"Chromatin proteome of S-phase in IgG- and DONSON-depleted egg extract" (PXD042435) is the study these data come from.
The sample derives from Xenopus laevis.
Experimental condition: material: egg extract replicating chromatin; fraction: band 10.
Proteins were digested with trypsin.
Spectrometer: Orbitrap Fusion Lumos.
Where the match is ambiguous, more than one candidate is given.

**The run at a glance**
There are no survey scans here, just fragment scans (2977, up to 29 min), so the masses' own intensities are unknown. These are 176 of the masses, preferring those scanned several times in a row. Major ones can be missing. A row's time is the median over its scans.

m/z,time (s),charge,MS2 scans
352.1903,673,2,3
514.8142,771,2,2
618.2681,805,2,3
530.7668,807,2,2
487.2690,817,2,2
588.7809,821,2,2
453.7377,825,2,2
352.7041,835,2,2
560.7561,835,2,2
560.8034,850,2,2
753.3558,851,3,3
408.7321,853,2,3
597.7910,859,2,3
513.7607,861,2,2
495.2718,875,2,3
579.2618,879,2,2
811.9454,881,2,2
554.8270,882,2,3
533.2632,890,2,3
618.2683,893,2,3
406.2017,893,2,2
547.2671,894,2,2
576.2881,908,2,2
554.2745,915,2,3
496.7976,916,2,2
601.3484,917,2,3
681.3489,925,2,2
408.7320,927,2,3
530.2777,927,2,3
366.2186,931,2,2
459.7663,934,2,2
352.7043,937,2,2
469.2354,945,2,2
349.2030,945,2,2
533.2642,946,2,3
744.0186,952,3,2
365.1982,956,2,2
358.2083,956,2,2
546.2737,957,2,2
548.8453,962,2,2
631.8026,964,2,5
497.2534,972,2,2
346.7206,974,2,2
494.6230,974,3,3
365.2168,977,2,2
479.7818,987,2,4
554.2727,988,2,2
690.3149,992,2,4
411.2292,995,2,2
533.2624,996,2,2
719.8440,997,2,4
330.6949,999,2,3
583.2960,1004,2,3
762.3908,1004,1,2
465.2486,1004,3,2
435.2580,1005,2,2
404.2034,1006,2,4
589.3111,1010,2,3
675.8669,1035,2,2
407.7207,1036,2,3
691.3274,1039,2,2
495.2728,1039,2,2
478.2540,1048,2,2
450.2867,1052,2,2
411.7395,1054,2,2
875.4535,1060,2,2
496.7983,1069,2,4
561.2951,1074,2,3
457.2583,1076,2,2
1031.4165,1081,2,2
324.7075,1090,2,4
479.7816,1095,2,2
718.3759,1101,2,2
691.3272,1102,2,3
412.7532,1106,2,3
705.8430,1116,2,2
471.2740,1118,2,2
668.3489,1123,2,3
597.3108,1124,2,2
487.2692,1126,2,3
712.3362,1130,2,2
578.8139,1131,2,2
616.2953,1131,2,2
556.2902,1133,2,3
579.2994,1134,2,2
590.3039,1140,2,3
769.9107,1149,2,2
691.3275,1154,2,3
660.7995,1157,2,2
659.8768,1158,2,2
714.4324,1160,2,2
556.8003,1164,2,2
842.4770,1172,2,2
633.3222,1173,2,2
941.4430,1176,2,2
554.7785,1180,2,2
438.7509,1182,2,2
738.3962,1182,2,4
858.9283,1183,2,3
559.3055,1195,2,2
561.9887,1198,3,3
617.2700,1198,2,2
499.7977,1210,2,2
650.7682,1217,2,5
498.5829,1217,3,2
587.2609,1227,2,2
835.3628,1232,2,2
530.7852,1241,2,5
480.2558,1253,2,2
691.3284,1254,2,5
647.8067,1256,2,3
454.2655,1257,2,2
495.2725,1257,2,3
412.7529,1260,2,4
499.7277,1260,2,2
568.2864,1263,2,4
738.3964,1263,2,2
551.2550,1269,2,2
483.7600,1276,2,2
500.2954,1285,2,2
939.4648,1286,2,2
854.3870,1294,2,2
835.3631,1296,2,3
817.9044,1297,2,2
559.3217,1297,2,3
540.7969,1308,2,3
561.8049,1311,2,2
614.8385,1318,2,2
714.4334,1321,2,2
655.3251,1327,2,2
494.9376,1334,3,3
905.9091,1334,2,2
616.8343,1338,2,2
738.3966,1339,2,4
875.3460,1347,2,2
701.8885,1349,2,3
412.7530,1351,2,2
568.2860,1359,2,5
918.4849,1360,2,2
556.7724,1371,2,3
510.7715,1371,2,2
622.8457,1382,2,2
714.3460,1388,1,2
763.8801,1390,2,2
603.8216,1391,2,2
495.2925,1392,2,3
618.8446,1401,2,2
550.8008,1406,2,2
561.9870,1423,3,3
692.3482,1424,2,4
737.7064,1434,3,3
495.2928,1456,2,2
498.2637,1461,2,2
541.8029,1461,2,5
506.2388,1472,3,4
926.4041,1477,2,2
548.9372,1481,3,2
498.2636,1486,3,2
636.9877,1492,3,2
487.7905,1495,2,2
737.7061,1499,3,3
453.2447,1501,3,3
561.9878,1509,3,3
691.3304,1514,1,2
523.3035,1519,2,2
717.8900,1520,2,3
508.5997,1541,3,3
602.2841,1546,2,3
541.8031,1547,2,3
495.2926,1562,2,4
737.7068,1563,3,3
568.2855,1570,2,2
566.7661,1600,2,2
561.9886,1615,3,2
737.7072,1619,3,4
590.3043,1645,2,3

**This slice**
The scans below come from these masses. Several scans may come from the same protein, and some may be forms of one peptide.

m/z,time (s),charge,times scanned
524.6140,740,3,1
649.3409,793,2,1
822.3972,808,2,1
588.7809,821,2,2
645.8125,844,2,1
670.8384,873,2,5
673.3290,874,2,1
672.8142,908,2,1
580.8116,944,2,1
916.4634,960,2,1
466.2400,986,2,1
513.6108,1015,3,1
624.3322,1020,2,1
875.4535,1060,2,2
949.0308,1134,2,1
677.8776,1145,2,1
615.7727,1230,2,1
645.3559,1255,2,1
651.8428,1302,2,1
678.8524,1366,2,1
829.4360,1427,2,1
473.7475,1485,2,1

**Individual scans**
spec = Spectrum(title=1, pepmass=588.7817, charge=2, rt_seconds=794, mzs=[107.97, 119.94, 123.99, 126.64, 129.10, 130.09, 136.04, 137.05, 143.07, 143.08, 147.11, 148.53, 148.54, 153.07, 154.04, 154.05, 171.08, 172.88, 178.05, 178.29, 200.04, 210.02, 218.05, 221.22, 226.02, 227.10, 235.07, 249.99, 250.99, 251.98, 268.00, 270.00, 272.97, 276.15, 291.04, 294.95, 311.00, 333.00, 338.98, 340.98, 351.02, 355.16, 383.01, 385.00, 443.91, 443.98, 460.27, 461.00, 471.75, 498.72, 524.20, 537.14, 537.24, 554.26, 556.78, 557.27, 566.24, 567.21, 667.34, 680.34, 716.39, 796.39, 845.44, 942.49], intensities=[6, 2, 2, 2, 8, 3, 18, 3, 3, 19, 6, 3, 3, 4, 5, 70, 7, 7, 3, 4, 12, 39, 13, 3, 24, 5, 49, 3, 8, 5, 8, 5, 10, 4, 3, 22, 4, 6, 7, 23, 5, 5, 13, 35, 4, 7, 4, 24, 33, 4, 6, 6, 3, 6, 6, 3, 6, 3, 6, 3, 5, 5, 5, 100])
Interpretation: SM(ox)PEQQALEK (possible); alternatively SM(ox)PEQQAIEK (possible)
Leucine and isoleucine cannot be told apart here.
From: Large ribosomal subunit protein eL30 (rpl30.L, Q6GNF2)
Explained peaks (top candidate): y1 at 147.11, y2 at 276.15, y4 at 460.27, y6 at 716.39, y7 at 845.44, y8 at 942.49, y8^2 at 471.75, b2 at 235.07, y1-18 at 129.10, y1-17 at 130.09, b2-64 at 171.08, precursor-64^2 at 556.78, int. PEQ at 355.16, int. PEQQA at 554.26, int. PEQQAL at 667.34

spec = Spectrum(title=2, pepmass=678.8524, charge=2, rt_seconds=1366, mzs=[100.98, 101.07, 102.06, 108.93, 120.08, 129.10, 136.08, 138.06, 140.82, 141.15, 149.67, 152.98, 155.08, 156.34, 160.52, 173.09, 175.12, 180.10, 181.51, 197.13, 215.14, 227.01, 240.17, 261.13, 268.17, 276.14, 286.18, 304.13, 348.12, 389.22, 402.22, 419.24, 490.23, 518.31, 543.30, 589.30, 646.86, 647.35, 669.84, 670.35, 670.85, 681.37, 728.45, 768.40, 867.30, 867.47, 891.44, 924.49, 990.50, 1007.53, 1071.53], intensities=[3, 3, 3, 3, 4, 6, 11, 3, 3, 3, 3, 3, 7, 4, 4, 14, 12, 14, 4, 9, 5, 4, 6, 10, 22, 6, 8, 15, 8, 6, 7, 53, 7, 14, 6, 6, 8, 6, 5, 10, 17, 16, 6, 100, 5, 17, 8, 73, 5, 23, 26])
Interpretation: ATIM(ox)GVSYVPFR (confident)
From: LOC495401 protein (rpa3.L, Q5U510)
Explained peaks: y1 at 175.12, y3 at 419.24, y4 at 518.31, y5 at 681.37, y6 at 768.40, y7 at 867.47, y8 at 924.49, y9 at 1071.53, b2 at 173.09, b3 at 286.18, b6 at 589.30, y3-17 at 402.22, y9-64 at 1007.53, b2-18 at 155.08, b3-18 at 268.17, int. VP at 197.13, int. TI at 215.14, int. IM(ox) at 261.13, int. M(ox)GV at 304.13, imm(F) at 120.08, imm(Y) at 136.08

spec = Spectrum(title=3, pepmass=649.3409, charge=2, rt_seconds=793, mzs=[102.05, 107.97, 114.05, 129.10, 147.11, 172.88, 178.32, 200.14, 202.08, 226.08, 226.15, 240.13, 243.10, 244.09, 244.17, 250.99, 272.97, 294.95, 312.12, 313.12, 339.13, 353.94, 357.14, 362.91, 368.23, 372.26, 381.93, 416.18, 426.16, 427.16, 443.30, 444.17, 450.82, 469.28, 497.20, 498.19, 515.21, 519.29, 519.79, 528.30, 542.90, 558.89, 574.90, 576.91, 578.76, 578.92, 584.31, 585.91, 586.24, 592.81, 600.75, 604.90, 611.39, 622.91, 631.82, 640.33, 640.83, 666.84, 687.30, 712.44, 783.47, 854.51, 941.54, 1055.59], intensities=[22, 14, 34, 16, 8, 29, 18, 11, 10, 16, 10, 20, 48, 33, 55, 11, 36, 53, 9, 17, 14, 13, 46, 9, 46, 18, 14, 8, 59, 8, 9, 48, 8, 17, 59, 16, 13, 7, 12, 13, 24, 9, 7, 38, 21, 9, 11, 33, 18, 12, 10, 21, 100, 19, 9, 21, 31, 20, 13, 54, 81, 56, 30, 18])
Interpretation: (ac)-AENSAATPAAKPK (confident)
From: Histone H1.0-B (h1-0-b, P22844)
Explained peaks: y1 at 147.11, y2 at 244.17, y3 at 372.26, y4 at 443.30, y6 at 611.39, y7 at 712.44, y8 at 783.47, y9 at 854.51, y10 at 941.54, y11 at 1055.59, y11^2 at 528.30, y12^2 at 592.81, b1 at 114.05, b2 at 243.10, b3 at 357.14, b4 at 444.17, b5 at 515.21, b6 at 586.24, b7 at 687.30, y1-18 at 129.10, y2-18 at 226.15, y11-18^2 at 519.29, y11-17^2 at 519.79, y12-17^2 at 584.31, b3-18 at 339.13, b4-18 at 426.16, b5-18 at 497.20, a4 at 416.18, precursor-18^2 at 640.33, precursor-17^2 at 640.83, int. AK at 200.14, int. NS at 202.08, int. EN-18 at 226.08, int. PAA at 240.13, int. EN at 244.09, int. PAAK at 368.23, imm(E) at 102.05

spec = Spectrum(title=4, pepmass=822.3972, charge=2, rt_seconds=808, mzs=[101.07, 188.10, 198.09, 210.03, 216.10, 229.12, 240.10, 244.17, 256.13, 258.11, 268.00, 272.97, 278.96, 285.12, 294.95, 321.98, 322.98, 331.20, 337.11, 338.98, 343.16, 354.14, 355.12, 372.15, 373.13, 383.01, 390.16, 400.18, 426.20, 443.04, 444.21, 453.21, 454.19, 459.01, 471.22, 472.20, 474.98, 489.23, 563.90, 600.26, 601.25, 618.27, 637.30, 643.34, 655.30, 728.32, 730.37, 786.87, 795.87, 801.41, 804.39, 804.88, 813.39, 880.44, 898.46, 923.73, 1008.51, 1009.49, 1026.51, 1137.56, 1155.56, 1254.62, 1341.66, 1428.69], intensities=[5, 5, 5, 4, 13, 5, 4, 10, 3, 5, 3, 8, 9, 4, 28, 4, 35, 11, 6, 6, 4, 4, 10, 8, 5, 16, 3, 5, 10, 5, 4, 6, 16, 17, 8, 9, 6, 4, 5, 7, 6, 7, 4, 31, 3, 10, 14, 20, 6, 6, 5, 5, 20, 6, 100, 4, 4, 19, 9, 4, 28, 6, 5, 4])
Interpretation: QSSSVEQPASPSQSPK (confident)
From: High mobility group protein HMGI-C isoform X1 (hmga2.S, A0A8J0UXC2)
Explained peaks: y2 at 244.17, y3 at 331.20, y6 at 643.34, y7 at 730.37, y8 at 801.41, y9 at 898.46, y10 at 1026.51, y11 at 1155.56, y12 at 1254.62, y13 at 1341.66, y14 at 1428.69, b2 at 216.10, b4 at 390.16, b5 at 489.23, b6 at 618.27, y10-18 at 1008.51, y10-17 at 1009.49, y11-18 at 1137.56, b2-18 at 198.09, b3-18 at 285.12, b4-18 at 372.15, b4-17 at 373.13, b5-18 at 471.22, b5-17 at 472.20, b6-18 at 600.26, b7-18 at 728.32, a1 at 101.07, a2 at 188.10, precursor-18^2 at 813.39, int. VE at 229.12, int. EQ-18 at 240.10, int. PAS at 256.13, int. EQ at 258.11, int. ASPS at 343.16, int. SPSQ at 400.18, int. EQPA at 426.20, int. SVEQ at 444.21

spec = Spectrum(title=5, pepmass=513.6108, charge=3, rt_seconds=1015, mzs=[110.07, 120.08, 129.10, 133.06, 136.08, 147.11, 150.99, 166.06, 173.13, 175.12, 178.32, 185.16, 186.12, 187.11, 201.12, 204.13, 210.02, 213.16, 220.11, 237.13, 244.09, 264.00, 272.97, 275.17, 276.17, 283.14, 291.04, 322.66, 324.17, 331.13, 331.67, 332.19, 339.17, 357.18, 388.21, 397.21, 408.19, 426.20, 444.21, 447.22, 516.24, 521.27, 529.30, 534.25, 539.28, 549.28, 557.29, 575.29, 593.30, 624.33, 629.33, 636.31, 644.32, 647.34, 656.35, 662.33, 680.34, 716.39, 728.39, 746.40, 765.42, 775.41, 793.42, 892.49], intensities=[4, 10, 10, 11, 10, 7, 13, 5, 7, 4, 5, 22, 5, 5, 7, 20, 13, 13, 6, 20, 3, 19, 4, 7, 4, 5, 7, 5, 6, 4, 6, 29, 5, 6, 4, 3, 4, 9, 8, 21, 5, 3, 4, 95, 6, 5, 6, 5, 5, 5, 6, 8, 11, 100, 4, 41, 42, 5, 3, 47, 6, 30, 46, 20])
Interpretation: VHPTGTSIVLSDGAGK (confident)
From: LOC495401 protein (rpa3.L, Q5U510)
Explained peaks: y1 at 147.11, y2 at 204.13, y3 at 275.17, y4 at 332.19, y5 at 447.22, y6 at 534.25, y7 at 647.34, y7^2 at 324.17, y8 at 746.40, b2 at 237.13, b6 at 593.30, b7 at 680.34, b8 at 793.42, b8^2 at 397.21, b9 at 892.49, y1-18 at 129.10, y2-18 at 186.12, y2-17 at 187.11, y6-18 at 516.24, y7-18 at 629.33, y8-18 at 728.39, b6-18 at 575.29, b7-18 at 662.33, b7-18^2 at 331.67, b8-18 at 775.41, b8-18^2 at 388.21, a8 at 765.42, int. SI-28 at 173.13, int. IV-28 at 185.16, int. SI at 201.12, int. IV at 213.16, int. DGA at 244.09, int. SDGA at 331.13, int. PTGT at 357.18, int. PTGTS at 444.21, int. PTGTSI at 557.29, imm(H) at 110.07

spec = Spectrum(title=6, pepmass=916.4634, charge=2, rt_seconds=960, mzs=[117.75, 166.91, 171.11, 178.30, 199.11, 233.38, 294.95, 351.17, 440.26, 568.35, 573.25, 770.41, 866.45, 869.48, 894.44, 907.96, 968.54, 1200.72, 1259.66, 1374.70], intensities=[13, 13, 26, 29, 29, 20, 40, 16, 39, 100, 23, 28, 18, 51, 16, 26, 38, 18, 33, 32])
Interpretation: TPTSADYQVVSDKPAPR (confident)
From: Nucleoporin NUP53 (I1VEB0)
Explained peaks: y4 at 440.26, y5 at 568.35, y7 at 770.41, y8 at 869.48, y9 at 968.54, y11 at 1259.66, y12 at 1374.70, b2 at 199.11, b6 at 573.25, a2 at 171.11, precursor-17^2 at 907.96

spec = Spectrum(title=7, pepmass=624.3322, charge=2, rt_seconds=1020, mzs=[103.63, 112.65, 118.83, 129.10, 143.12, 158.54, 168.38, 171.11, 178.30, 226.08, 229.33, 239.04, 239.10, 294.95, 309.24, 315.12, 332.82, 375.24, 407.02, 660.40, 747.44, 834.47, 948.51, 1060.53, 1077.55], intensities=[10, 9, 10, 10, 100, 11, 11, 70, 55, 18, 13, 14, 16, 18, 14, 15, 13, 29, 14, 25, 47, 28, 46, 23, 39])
Interpretation: AVENSSTAISIR (confident)
From: Proteasome subunit alpha type (psma3.L, Q8AVD2)
Explained peaks: y3 at 375.24, y6 at 660.40, y7 at 747.44, y8 at 834.47, y9 at 948.51, y10 at 1077.55, b2 at 171.11, y10-17 at 1060.53, a2 at 143.12

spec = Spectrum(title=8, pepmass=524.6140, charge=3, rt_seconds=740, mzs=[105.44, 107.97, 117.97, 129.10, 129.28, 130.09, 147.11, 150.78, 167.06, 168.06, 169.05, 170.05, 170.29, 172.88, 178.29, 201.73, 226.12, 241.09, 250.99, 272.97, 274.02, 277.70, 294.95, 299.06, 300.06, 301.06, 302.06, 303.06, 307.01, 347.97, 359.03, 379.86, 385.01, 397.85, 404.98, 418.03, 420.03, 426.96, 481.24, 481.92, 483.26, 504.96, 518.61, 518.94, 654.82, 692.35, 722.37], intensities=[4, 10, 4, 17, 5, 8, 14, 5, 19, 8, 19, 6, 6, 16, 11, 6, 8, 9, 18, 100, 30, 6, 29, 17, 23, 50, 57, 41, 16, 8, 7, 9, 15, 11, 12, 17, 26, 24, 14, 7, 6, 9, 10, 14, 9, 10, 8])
Interpretation: KPQKEPTAEETSVK (probable)
From: High mobility group protein HMGI-C isoform X1 (hmga2.S, A0A8J0UXC2)
Explained peaks: y1 at 147.11, y6 at 692.35, y9^2 at 481.24, y13^2 at 722.37, y13^3 at 481.92, y1-18 at 129.10, y1-17 at 130.09, b12-18^2 at 654.82, precursor-18^3 at 518.61, precursor-17^3 at 518.94

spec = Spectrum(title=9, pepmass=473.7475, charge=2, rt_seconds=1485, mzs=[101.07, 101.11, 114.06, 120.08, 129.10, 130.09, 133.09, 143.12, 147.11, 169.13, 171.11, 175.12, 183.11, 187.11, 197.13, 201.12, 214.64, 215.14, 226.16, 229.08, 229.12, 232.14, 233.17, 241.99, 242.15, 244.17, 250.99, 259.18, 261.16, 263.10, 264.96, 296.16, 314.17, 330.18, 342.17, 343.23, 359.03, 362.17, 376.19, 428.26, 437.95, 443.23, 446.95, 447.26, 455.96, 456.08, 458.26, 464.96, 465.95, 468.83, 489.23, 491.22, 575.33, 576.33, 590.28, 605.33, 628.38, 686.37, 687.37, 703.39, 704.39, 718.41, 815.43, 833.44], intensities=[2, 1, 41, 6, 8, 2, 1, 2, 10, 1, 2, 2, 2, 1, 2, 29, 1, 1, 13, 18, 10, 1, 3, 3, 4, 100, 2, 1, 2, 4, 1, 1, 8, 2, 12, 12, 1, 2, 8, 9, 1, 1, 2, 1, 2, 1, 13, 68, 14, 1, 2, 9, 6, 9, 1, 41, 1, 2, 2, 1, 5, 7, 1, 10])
Interpretation: (ac)-ADLFDVPK (confident)
From: LOC495401 protein (rpa3.L, Q5U510)
Explained peaks: y1 at 147.11, y2 at 244.17, y3 at 343.23, y4 at 458.26, y5 at 605.33, y6 at 718.41, y7 at 833.44, b1 at 114.06, b2 at 229.08, b3 at 342.17, b4 at 489.23, y1-18 at 129.10, y1-17 at 130.09, y2-18 at 226.16, y7-18 at 815.43, a3 at 314.17, int. VP-28 at 169.13, int. VP at 197.13, int. DL-28 at 201.12, int. DL at 229.12, int. LF-28 at 233.17, int. LF at 261.16, int. FD at 263.10, int. FDV at 362.17, int. DLF at 376.19, int. DLFD at 491.22, imm(K) at 101.11, imm(F) at 120.08

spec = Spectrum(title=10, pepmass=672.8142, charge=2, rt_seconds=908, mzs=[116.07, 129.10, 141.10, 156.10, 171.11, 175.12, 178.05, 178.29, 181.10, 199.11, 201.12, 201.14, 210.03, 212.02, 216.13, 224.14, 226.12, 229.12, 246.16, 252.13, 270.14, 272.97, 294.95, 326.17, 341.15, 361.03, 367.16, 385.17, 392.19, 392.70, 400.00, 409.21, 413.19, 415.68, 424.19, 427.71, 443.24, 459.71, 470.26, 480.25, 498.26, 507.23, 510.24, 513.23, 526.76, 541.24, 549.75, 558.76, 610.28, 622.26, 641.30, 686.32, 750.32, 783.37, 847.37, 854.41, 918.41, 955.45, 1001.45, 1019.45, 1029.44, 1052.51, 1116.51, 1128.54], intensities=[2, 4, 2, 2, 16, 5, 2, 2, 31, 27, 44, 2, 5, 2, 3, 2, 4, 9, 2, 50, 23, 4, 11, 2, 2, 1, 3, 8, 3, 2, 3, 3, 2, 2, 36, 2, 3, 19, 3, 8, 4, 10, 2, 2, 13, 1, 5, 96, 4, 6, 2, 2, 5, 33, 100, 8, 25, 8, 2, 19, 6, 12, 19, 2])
Interpretation: DIPTAPQDM(ox)NAR (confident)
From: Uroplakin-2-like (LOC108696751, A0A8J0TBU3)
Explained peaks: y1 at 175.12, y2 at 246.16, y4 at 507.23, y5 at 622.26, y6 at 750.32, y7 at 847.37, y7^2 at 424.19, y8 at 918.41, y8^2 at 459.71, y9 at 1019.45, y9^2 at 510.24, y10 at 1116.51, y10^2 at 558.76, b2 at 229.12, b3 at 326.17, b5 at 498.26, y4-64 at 443.24, y6-64 at 686.32, y7-64 at 783.37, y7-64^2 at 392.19, y7-17^2 at 415.68, y8-64 at 854.41, y9-64 at 955.45, y9-18 at 1001.45, y10-64 at 1052.51, y10-64^2 at 526.76, y10-18^2 at 549.75, b4-18 at 409.21, b5-18 at 480.25, a2 at 201.12, a5 at 470.26, int. PT-28 at 171.11, int. PT-18 at 181.10, int. PT at 199.11, int. PQ at 226.12, int. PTA-18 at 252.13, int. PTA at 270.14, int. PQD at 341.15, int. PTAPQD at 610.28

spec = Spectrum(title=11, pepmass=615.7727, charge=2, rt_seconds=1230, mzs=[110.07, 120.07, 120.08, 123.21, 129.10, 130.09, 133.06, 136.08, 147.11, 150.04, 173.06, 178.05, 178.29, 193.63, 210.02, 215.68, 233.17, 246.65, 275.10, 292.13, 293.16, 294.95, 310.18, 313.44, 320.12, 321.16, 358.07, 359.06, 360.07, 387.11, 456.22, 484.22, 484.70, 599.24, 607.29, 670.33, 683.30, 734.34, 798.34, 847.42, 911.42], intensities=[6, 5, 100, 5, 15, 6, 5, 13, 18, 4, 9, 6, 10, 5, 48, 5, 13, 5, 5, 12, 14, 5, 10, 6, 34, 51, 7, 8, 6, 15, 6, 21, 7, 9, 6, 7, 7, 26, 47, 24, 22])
Interpretation: DGFIDM(ox)M(ox)ELK (confident)
From: EF-hand domain family member D1 L homeolog (efhd1.L, Q6GP23)
Explained peaks: y1 at 147.11, y5 at 683.30, y6 at 798.34, y7 at 911.42, y7^2 at 456.22, b2 at 173.06, b3 at 320.12, y1-18 at 129.10, y1-17 at 130.09, y6-64 at 734.34, y7-64 at 847.42, a3 at 292.13, imm(F) at 120.08

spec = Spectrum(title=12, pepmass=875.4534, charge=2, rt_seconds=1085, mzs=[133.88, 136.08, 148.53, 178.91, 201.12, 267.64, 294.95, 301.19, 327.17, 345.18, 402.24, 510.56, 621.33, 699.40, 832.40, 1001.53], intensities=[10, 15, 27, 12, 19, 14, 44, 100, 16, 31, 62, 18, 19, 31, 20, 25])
Interpretation: ISSGLYQSSQPTVTPGK (probable)
From: Dolichyl-diphosphooligosaccharide--protein glycosyltransferase subunit KCP2 (krtcap2.L, A0A8J0THC7)
Explained peaks: y3 at 301.19, y4 at 402.24, y7 at 699.40, y10 at 1001.53, b2 at 201.12, b4 at 345.18, b6 at 621.33, b4-18 at 327.17, imm(Y) at 136.08

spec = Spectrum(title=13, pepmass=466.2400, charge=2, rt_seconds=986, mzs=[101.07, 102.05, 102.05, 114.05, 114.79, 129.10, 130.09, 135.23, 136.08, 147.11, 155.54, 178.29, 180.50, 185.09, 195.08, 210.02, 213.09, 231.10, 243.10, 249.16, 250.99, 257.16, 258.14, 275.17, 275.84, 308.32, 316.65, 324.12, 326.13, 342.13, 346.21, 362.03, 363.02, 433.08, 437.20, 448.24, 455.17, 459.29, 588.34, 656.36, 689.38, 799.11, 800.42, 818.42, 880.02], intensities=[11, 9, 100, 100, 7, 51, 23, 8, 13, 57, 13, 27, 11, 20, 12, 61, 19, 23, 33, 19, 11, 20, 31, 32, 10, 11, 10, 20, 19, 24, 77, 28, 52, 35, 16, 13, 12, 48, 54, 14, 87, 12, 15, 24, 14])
Interpretation: (ac)-AETELAQK (confident)
From: EF-hand domain family member D1 L homeolog (efhd1.L, Q6GP23)
Explained peaks: y1 at 147.11, y2 at 275.17, y3 at 346.21, y4 at 459.29, y5 at 588.34, y6 at 689.38, y7 at 818.42, b1 at 114.05, b2 at 243.10, y1-18 at 129.10, y1-17 at 130.09, y2-18 at 257.16, y2-17 at 258.14, y7-18 at 800.42, b3-18 at 326.13, int. ET-18 at 213.09, int. ET at 231.10, imm(Q) at 101.07, imm(E) at 102.05

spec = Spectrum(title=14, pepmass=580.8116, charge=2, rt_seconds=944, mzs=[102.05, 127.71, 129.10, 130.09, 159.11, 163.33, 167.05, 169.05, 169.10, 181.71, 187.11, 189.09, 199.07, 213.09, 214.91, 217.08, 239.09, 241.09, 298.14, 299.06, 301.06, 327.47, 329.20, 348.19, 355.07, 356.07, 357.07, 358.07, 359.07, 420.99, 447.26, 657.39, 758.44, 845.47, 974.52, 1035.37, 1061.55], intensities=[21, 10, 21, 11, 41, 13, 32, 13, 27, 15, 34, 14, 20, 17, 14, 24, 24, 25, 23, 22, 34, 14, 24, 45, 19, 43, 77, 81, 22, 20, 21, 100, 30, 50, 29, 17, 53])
Interpretation: VSESTPLVSGGK (confident)
From: LOC733268 protein (LOC733268, Q4V7H4)
Explained peaks: y4 at 348.19, y5 at 447.26, y7 at 657.39, y7^2 at 329.20, y8 at 758.44, y9 at 845.47, y10 at 974.52, y11 at 1061.55, b2 at 187.11, y1-18 at 129.10, y1-17 at 130.09, b2-18 at 169.10, b3-18 at 298.14, a2 at 159.11, int. ST at 189.09, int. SE-18 at 199.07, int. SE at 217.08, imm(E) at 102.05

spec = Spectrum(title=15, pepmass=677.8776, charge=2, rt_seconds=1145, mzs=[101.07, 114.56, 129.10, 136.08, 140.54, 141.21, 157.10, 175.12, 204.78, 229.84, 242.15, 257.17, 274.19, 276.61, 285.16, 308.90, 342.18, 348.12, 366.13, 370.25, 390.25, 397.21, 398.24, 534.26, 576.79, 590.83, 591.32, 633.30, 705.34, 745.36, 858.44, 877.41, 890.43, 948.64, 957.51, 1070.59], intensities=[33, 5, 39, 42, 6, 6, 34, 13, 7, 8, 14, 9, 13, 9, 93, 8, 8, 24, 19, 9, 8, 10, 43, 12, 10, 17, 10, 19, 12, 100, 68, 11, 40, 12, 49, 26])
Interpretation: GVQLVLPNHSYK (confident)
From: Uroplakin-2-like (LOC108696751, A0A8J0TBU3)
Explained peaks: y3 at 397.21, y4 at 534.26, y6 at 745.36, y7 at 858.44, y8 at 957.51, y9 at 1070.59, b2 at 157.10, b3 at 285.16, b4 at 398.24, y10-18^2 at 590.83, y10-17^2 at 591.32, a2 at 129.10, a4 at 370.25, int. QL at 242.15, imm(Q) at 101.07, imm(Y) at 136.08

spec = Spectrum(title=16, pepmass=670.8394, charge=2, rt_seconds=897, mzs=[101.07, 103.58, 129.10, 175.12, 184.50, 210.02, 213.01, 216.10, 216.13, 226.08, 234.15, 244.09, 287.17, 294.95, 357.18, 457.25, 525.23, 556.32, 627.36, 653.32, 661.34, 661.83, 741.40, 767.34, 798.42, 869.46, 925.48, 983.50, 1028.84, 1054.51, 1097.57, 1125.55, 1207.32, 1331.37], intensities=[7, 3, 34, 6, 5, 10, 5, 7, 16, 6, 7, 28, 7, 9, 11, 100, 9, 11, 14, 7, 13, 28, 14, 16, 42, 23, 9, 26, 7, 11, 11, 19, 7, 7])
Interpretation: QDINAGNAVPANR at M+1 (confident)
From: EF-hand domain family member D1 L homeolog (efhd1.L, Q6GP23)
Explained peaks: y1 at 175.12, y4 at 457.25, y5 at 556.32, y6 at 627.36, y7 at 741.40, y8 at 798.42, y9 at 869.46, y10 at 983.50, b2 at 244.09, b3 at 357.18, b2-18 at 226.08, b5-17 at 525.23, b8-17 at 767.34, a1 at 101.07, a2 at 216.10, precursor-18^2 at 661.34, precursor-18^2 13C at 661.83

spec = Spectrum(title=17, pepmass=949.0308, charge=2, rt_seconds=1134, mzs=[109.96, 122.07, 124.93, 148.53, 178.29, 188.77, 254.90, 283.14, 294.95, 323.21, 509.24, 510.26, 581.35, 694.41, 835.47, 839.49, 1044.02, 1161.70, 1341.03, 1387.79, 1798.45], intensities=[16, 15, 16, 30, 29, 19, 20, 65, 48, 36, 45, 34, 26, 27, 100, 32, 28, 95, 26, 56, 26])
Interpretation: AGVPGQPEPPKPSAPVQLK (possible)
From: Galectin (lgals3.L, Q7ZSY1), if the peptide is right
Explained peaks: y8 at 839.49, y11 at 1161.70, y11^2 at 581.35, y13 at 1387.79, y13^2 at 694.41, y16^2 at 835.47, b6 at 510.26, int. PGQ at 283.14, int. PPK at 323.21, int. PGQPE at 509.24

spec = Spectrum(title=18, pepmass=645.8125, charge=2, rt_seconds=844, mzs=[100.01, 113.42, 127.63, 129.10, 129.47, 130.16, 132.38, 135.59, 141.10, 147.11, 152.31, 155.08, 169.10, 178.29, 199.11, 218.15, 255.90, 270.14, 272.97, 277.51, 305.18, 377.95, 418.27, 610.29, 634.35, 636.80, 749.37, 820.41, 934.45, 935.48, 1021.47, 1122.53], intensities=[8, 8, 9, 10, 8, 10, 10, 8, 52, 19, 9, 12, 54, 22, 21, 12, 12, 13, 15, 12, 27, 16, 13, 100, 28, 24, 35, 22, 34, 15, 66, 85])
Interpretation: APTSNADSELSAK (confident)
From: EF-hand domain family member D1 L homeolog (efhd1.L, Q6GP23)
Explained peaks: y1 at 147.11, y2 at 218.15, y3 at 305.18, y7 at 749.37, y8 at 820.41, y9 at 934.45, y10 at 1021.47, y11 at 1122.53, y12^2 at 610.29, b2 at 169.10, b3 at 270.14, y1-18 at 129.10, a2 at 141.10, precursor-18^2 at 636.80, int. PT at 199.11

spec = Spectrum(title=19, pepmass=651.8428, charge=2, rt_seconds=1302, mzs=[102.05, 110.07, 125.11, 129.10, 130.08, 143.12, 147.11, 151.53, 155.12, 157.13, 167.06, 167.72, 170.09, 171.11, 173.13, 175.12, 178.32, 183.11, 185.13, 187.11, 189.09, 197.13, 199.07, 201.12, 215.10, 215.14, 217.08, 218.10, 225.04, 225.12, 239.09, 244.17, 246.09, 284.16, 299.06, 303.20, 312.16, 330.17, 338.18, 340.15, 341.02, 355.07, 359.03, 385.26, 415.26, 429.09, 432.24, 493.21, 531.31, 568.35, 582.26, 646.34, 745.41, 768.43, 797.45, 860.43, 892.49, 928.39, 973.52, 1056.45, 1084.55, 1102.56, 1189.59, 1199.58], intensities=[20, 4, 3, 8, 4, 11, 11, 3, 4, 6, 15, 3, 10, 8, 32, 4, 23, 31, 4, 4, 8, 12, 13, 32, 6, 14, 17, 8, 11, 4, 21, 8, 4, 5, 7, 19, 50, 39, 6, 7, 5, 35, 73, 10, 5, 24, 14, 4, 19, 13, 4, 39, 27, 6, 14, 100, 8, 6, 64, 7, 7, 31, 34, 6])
Interpretation: LSEIDVDVEGVK (confident)
From: EF-hand domain family member D1 L homeolog (efhd1.L, Q6GP23)
Explained peaks: y1 at 147.11, y3 at 303.20, y4 at 432.24, y5 at 531.31, y6 at 646.34, y7 at 745.41, y8 at 860.43, y9 at 973.52, y10 at 1102.56, y11 at 1189.59, b2 at 201.12, b3 at 330.17, y1-18 at 129.10, y1-17 at 130.08, y10-18 at 1084.55, b2-18 at 183.11, b3-18 at 312.16, a2 at 173.13, int. DV-28 at 187.11, int. SE-28 at 189.09, int. SE-18 at 199.07, int. DV at 215.10, int. SE at 217.08, imm(E) at 102.05

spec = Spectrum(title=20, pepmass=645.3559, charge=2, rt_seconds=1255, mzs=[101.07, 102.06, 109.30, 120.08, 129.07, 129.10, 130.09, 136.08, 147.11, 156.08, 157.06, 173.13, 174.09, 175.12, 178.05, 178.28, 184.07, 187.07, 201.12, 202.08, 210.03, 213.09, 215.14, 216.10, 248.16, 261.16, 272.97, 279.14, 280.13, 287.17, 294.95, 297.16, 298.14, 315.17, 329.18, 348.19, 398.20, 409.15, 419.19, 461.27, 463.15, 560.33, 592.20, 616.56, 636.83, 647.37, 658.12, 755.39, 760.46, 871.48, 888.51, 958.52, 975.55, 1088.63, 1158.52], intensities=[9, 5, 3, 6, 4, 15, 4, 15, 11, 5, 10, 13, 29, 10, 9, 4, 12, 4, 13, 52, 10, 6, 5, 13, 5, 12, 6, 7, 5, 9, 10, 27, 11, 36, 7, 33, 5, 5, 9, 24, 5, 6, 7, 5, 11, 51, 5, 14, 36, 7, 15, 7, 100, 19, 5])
Interpretation: NSISQLSVLSGGK (possible); alternatively NSISQISVLSGGK (possible)
Leucine and isoleucine cannot be told apart here.
From: Actin-related protein 2/3 complex subunit 1B-A (arpc1b-a, Q7ZXD5) (or a close relative)
Explained peaks (top candidate): y1 at 147.11, y3 at 261.16, y4 at 348.19, y5 at 461.27, y7 at 647.37, y8 at 760.46, y9 at 888.51, y10 at 975.55, y11 at 1088.63, b2 at 202.08, b3 at 315.17, y1-18 at 129.10, y1-17 at 130.09, y9-17 at 871.48, y10-17 at 958.52, b2-18 at 184.07, b3-18 at 297.16, b3-17 at 298.14, a2 at 174.09, a3 at 287.17, int. SI-28 at 173.13, int. SI at 201.12, int. SQ at 216.10, int. ISQ at 329.18, imm(Q) at 101.07

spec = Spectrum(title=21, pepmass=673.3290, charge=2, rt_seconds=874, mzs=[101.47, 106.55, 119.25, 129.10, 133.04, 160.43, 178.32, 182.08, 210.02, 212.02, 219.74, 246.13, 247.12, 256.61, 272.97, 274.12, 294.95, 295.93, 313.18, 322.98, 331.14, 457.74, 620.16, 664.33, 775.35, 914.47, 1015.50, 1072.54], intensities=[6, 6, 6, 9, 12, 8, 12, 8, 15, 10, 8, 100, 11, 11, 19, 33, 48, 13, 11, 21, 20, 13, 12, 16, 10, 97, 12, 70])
Interpretation: C(cam)IGTPTQSAGTPR (probable)
From: Nucleoporin NUP53 (XELAEV_18047247mg, A0A974BUH9)
Explained peaks: y9 at 914.47, y9^2 at 457.74, y10 at 1015.50, y11 at 1072.54, b2 at 274.12, b3 at 331.14, a1 at 133.04, a2 at 246.13, precursor-18^2 at 664.33

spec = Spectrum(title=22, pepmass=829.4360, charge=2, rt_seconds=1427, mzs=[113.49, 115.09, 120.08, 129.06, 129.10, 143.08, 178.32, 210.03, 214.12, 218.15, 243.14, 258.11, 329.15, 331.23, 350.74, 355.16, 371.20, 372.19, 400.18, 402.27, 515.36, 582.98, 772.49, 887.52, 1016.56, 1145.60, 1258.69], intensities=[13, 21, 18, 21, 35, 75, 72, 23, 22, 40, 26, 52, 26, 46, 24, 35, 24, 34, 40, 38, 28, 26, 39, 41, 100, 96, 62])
Interpretation: AAAGELEEDSGLLALAK (confident)
From: EF-hand domain family member D1 L homeolog (efhd1.L, Q6GP23)
Explained peaks: y2 at 218.15, y3 at 331.23, y4 at 402.27, y8 at 772.49, y9 at 887.52, y10 at 1016.56, y11 at 1145.60, y12 at 1258.69, b2 at 143.08, b3 at 214.12, b5 at 400.18, y1-18 at 129.10, a2 at 115.09, a5 at 372.19, int. AG at 129.06, int. AGE at 258.11

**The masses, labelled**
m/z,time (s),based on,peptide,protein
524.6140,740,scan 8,KPQKEPTAEETSVK,hmga2.S
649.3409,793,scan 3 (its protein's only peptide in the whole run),(ac)-AENSAATPAAKPK,h1-0-b (rests on one peptide)
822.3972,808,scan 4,QSSSVEQPASPSQSPK,hmga2.S
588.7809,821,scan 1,SM(ox)PEQQALEK (I or L uncertain),rpl30.L
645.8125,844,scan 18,APTSNADSELSAK,efhd1.L
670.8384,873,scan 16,QDINAGNAVPANR at M+1,efhd1.L
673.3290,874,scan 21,C(cam)IGTPTQSAGTPR,Nucleoporin NUP53 (A0A974BUH9)
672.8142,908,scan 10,DIPTAPQDM(ox)NAR,Uroplakin-2-like (A0A8J0TBU3)
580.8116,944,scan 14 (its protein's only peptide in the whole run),VSESTPLVSGGK,LOC733268 protein (Q4V7H4) (rests on one peptide)
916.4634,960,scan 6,TPTSADYQVVSDKPAPR,Nucleoporin NUP53 (I1VEB0)
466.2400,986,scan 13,(ac)-AETELAQK,efhd1.L
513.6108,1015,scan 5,VHPTGTSIVLSDGAGK,rpa3.L
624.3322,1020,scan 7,AVENSSTAISIR,psma3.L
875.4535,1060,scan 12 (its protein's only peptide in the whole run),ISSGLYQSSQPTVTPGK,krtcap2.L (rests on one peptide)
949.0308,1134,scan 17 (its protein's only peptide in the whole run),AGVPGQPEPPKPSAPVQLK (uncertain),"lgals3.L, if the peptide is right (rests on one peptide)"
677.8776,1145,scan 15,GVQLVLPNHSYK,Uroplakin-2-like (A0A8J0TBU3)
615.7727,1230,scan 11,DGFIDM(ox)M(ox)ELK,efhd1.L
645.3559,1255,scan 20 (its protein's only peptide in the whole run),NSISQLSVLSGGK (I or L uncertain),arpc1b-a (or a close relative) (rests on one peptide)
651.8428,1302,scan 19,LSEIDVDVEGVK,efhd1.L
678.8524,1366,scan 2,ATIM(ox)GVSYVPFR,rpa3.L
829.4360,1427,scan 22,AAAGELEEDSGLLALAK,efhd1.L
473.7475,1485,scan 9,(ac)-ADLFDVPK,rpa3.L

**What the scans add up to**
- Scans 2, 5 and 9: 3 peptides of LOC495401 protein (rpa3.L, Q5U510). These scans cover residues 2-9, 34-49 and 77-88 of its 121 residues.
- Scans 4 and 8: 2 peptides of High mobility group protein HMGI-C isoform X1 (hmga2.S, A0A8J0UXC2). These scans cover residues 9-24 and 32-45 of its 128 residues.
- Scans 10 and 15: 2 peptides of Uroplakin-2-like (LOC108696751, A0A8J0TBU3). These scans cover residues 124-135 and 161-172 of its 207 residues.
- Scans 11, 13, 16, 18, 19 and 22: 6 peptides of EF-hand domain family member D1 L homeolog (efhd1.L, Q6GP23). These scans cover residues 2-9, 37-49, 54-66, 99-108 and 150-178 of its 231 residues.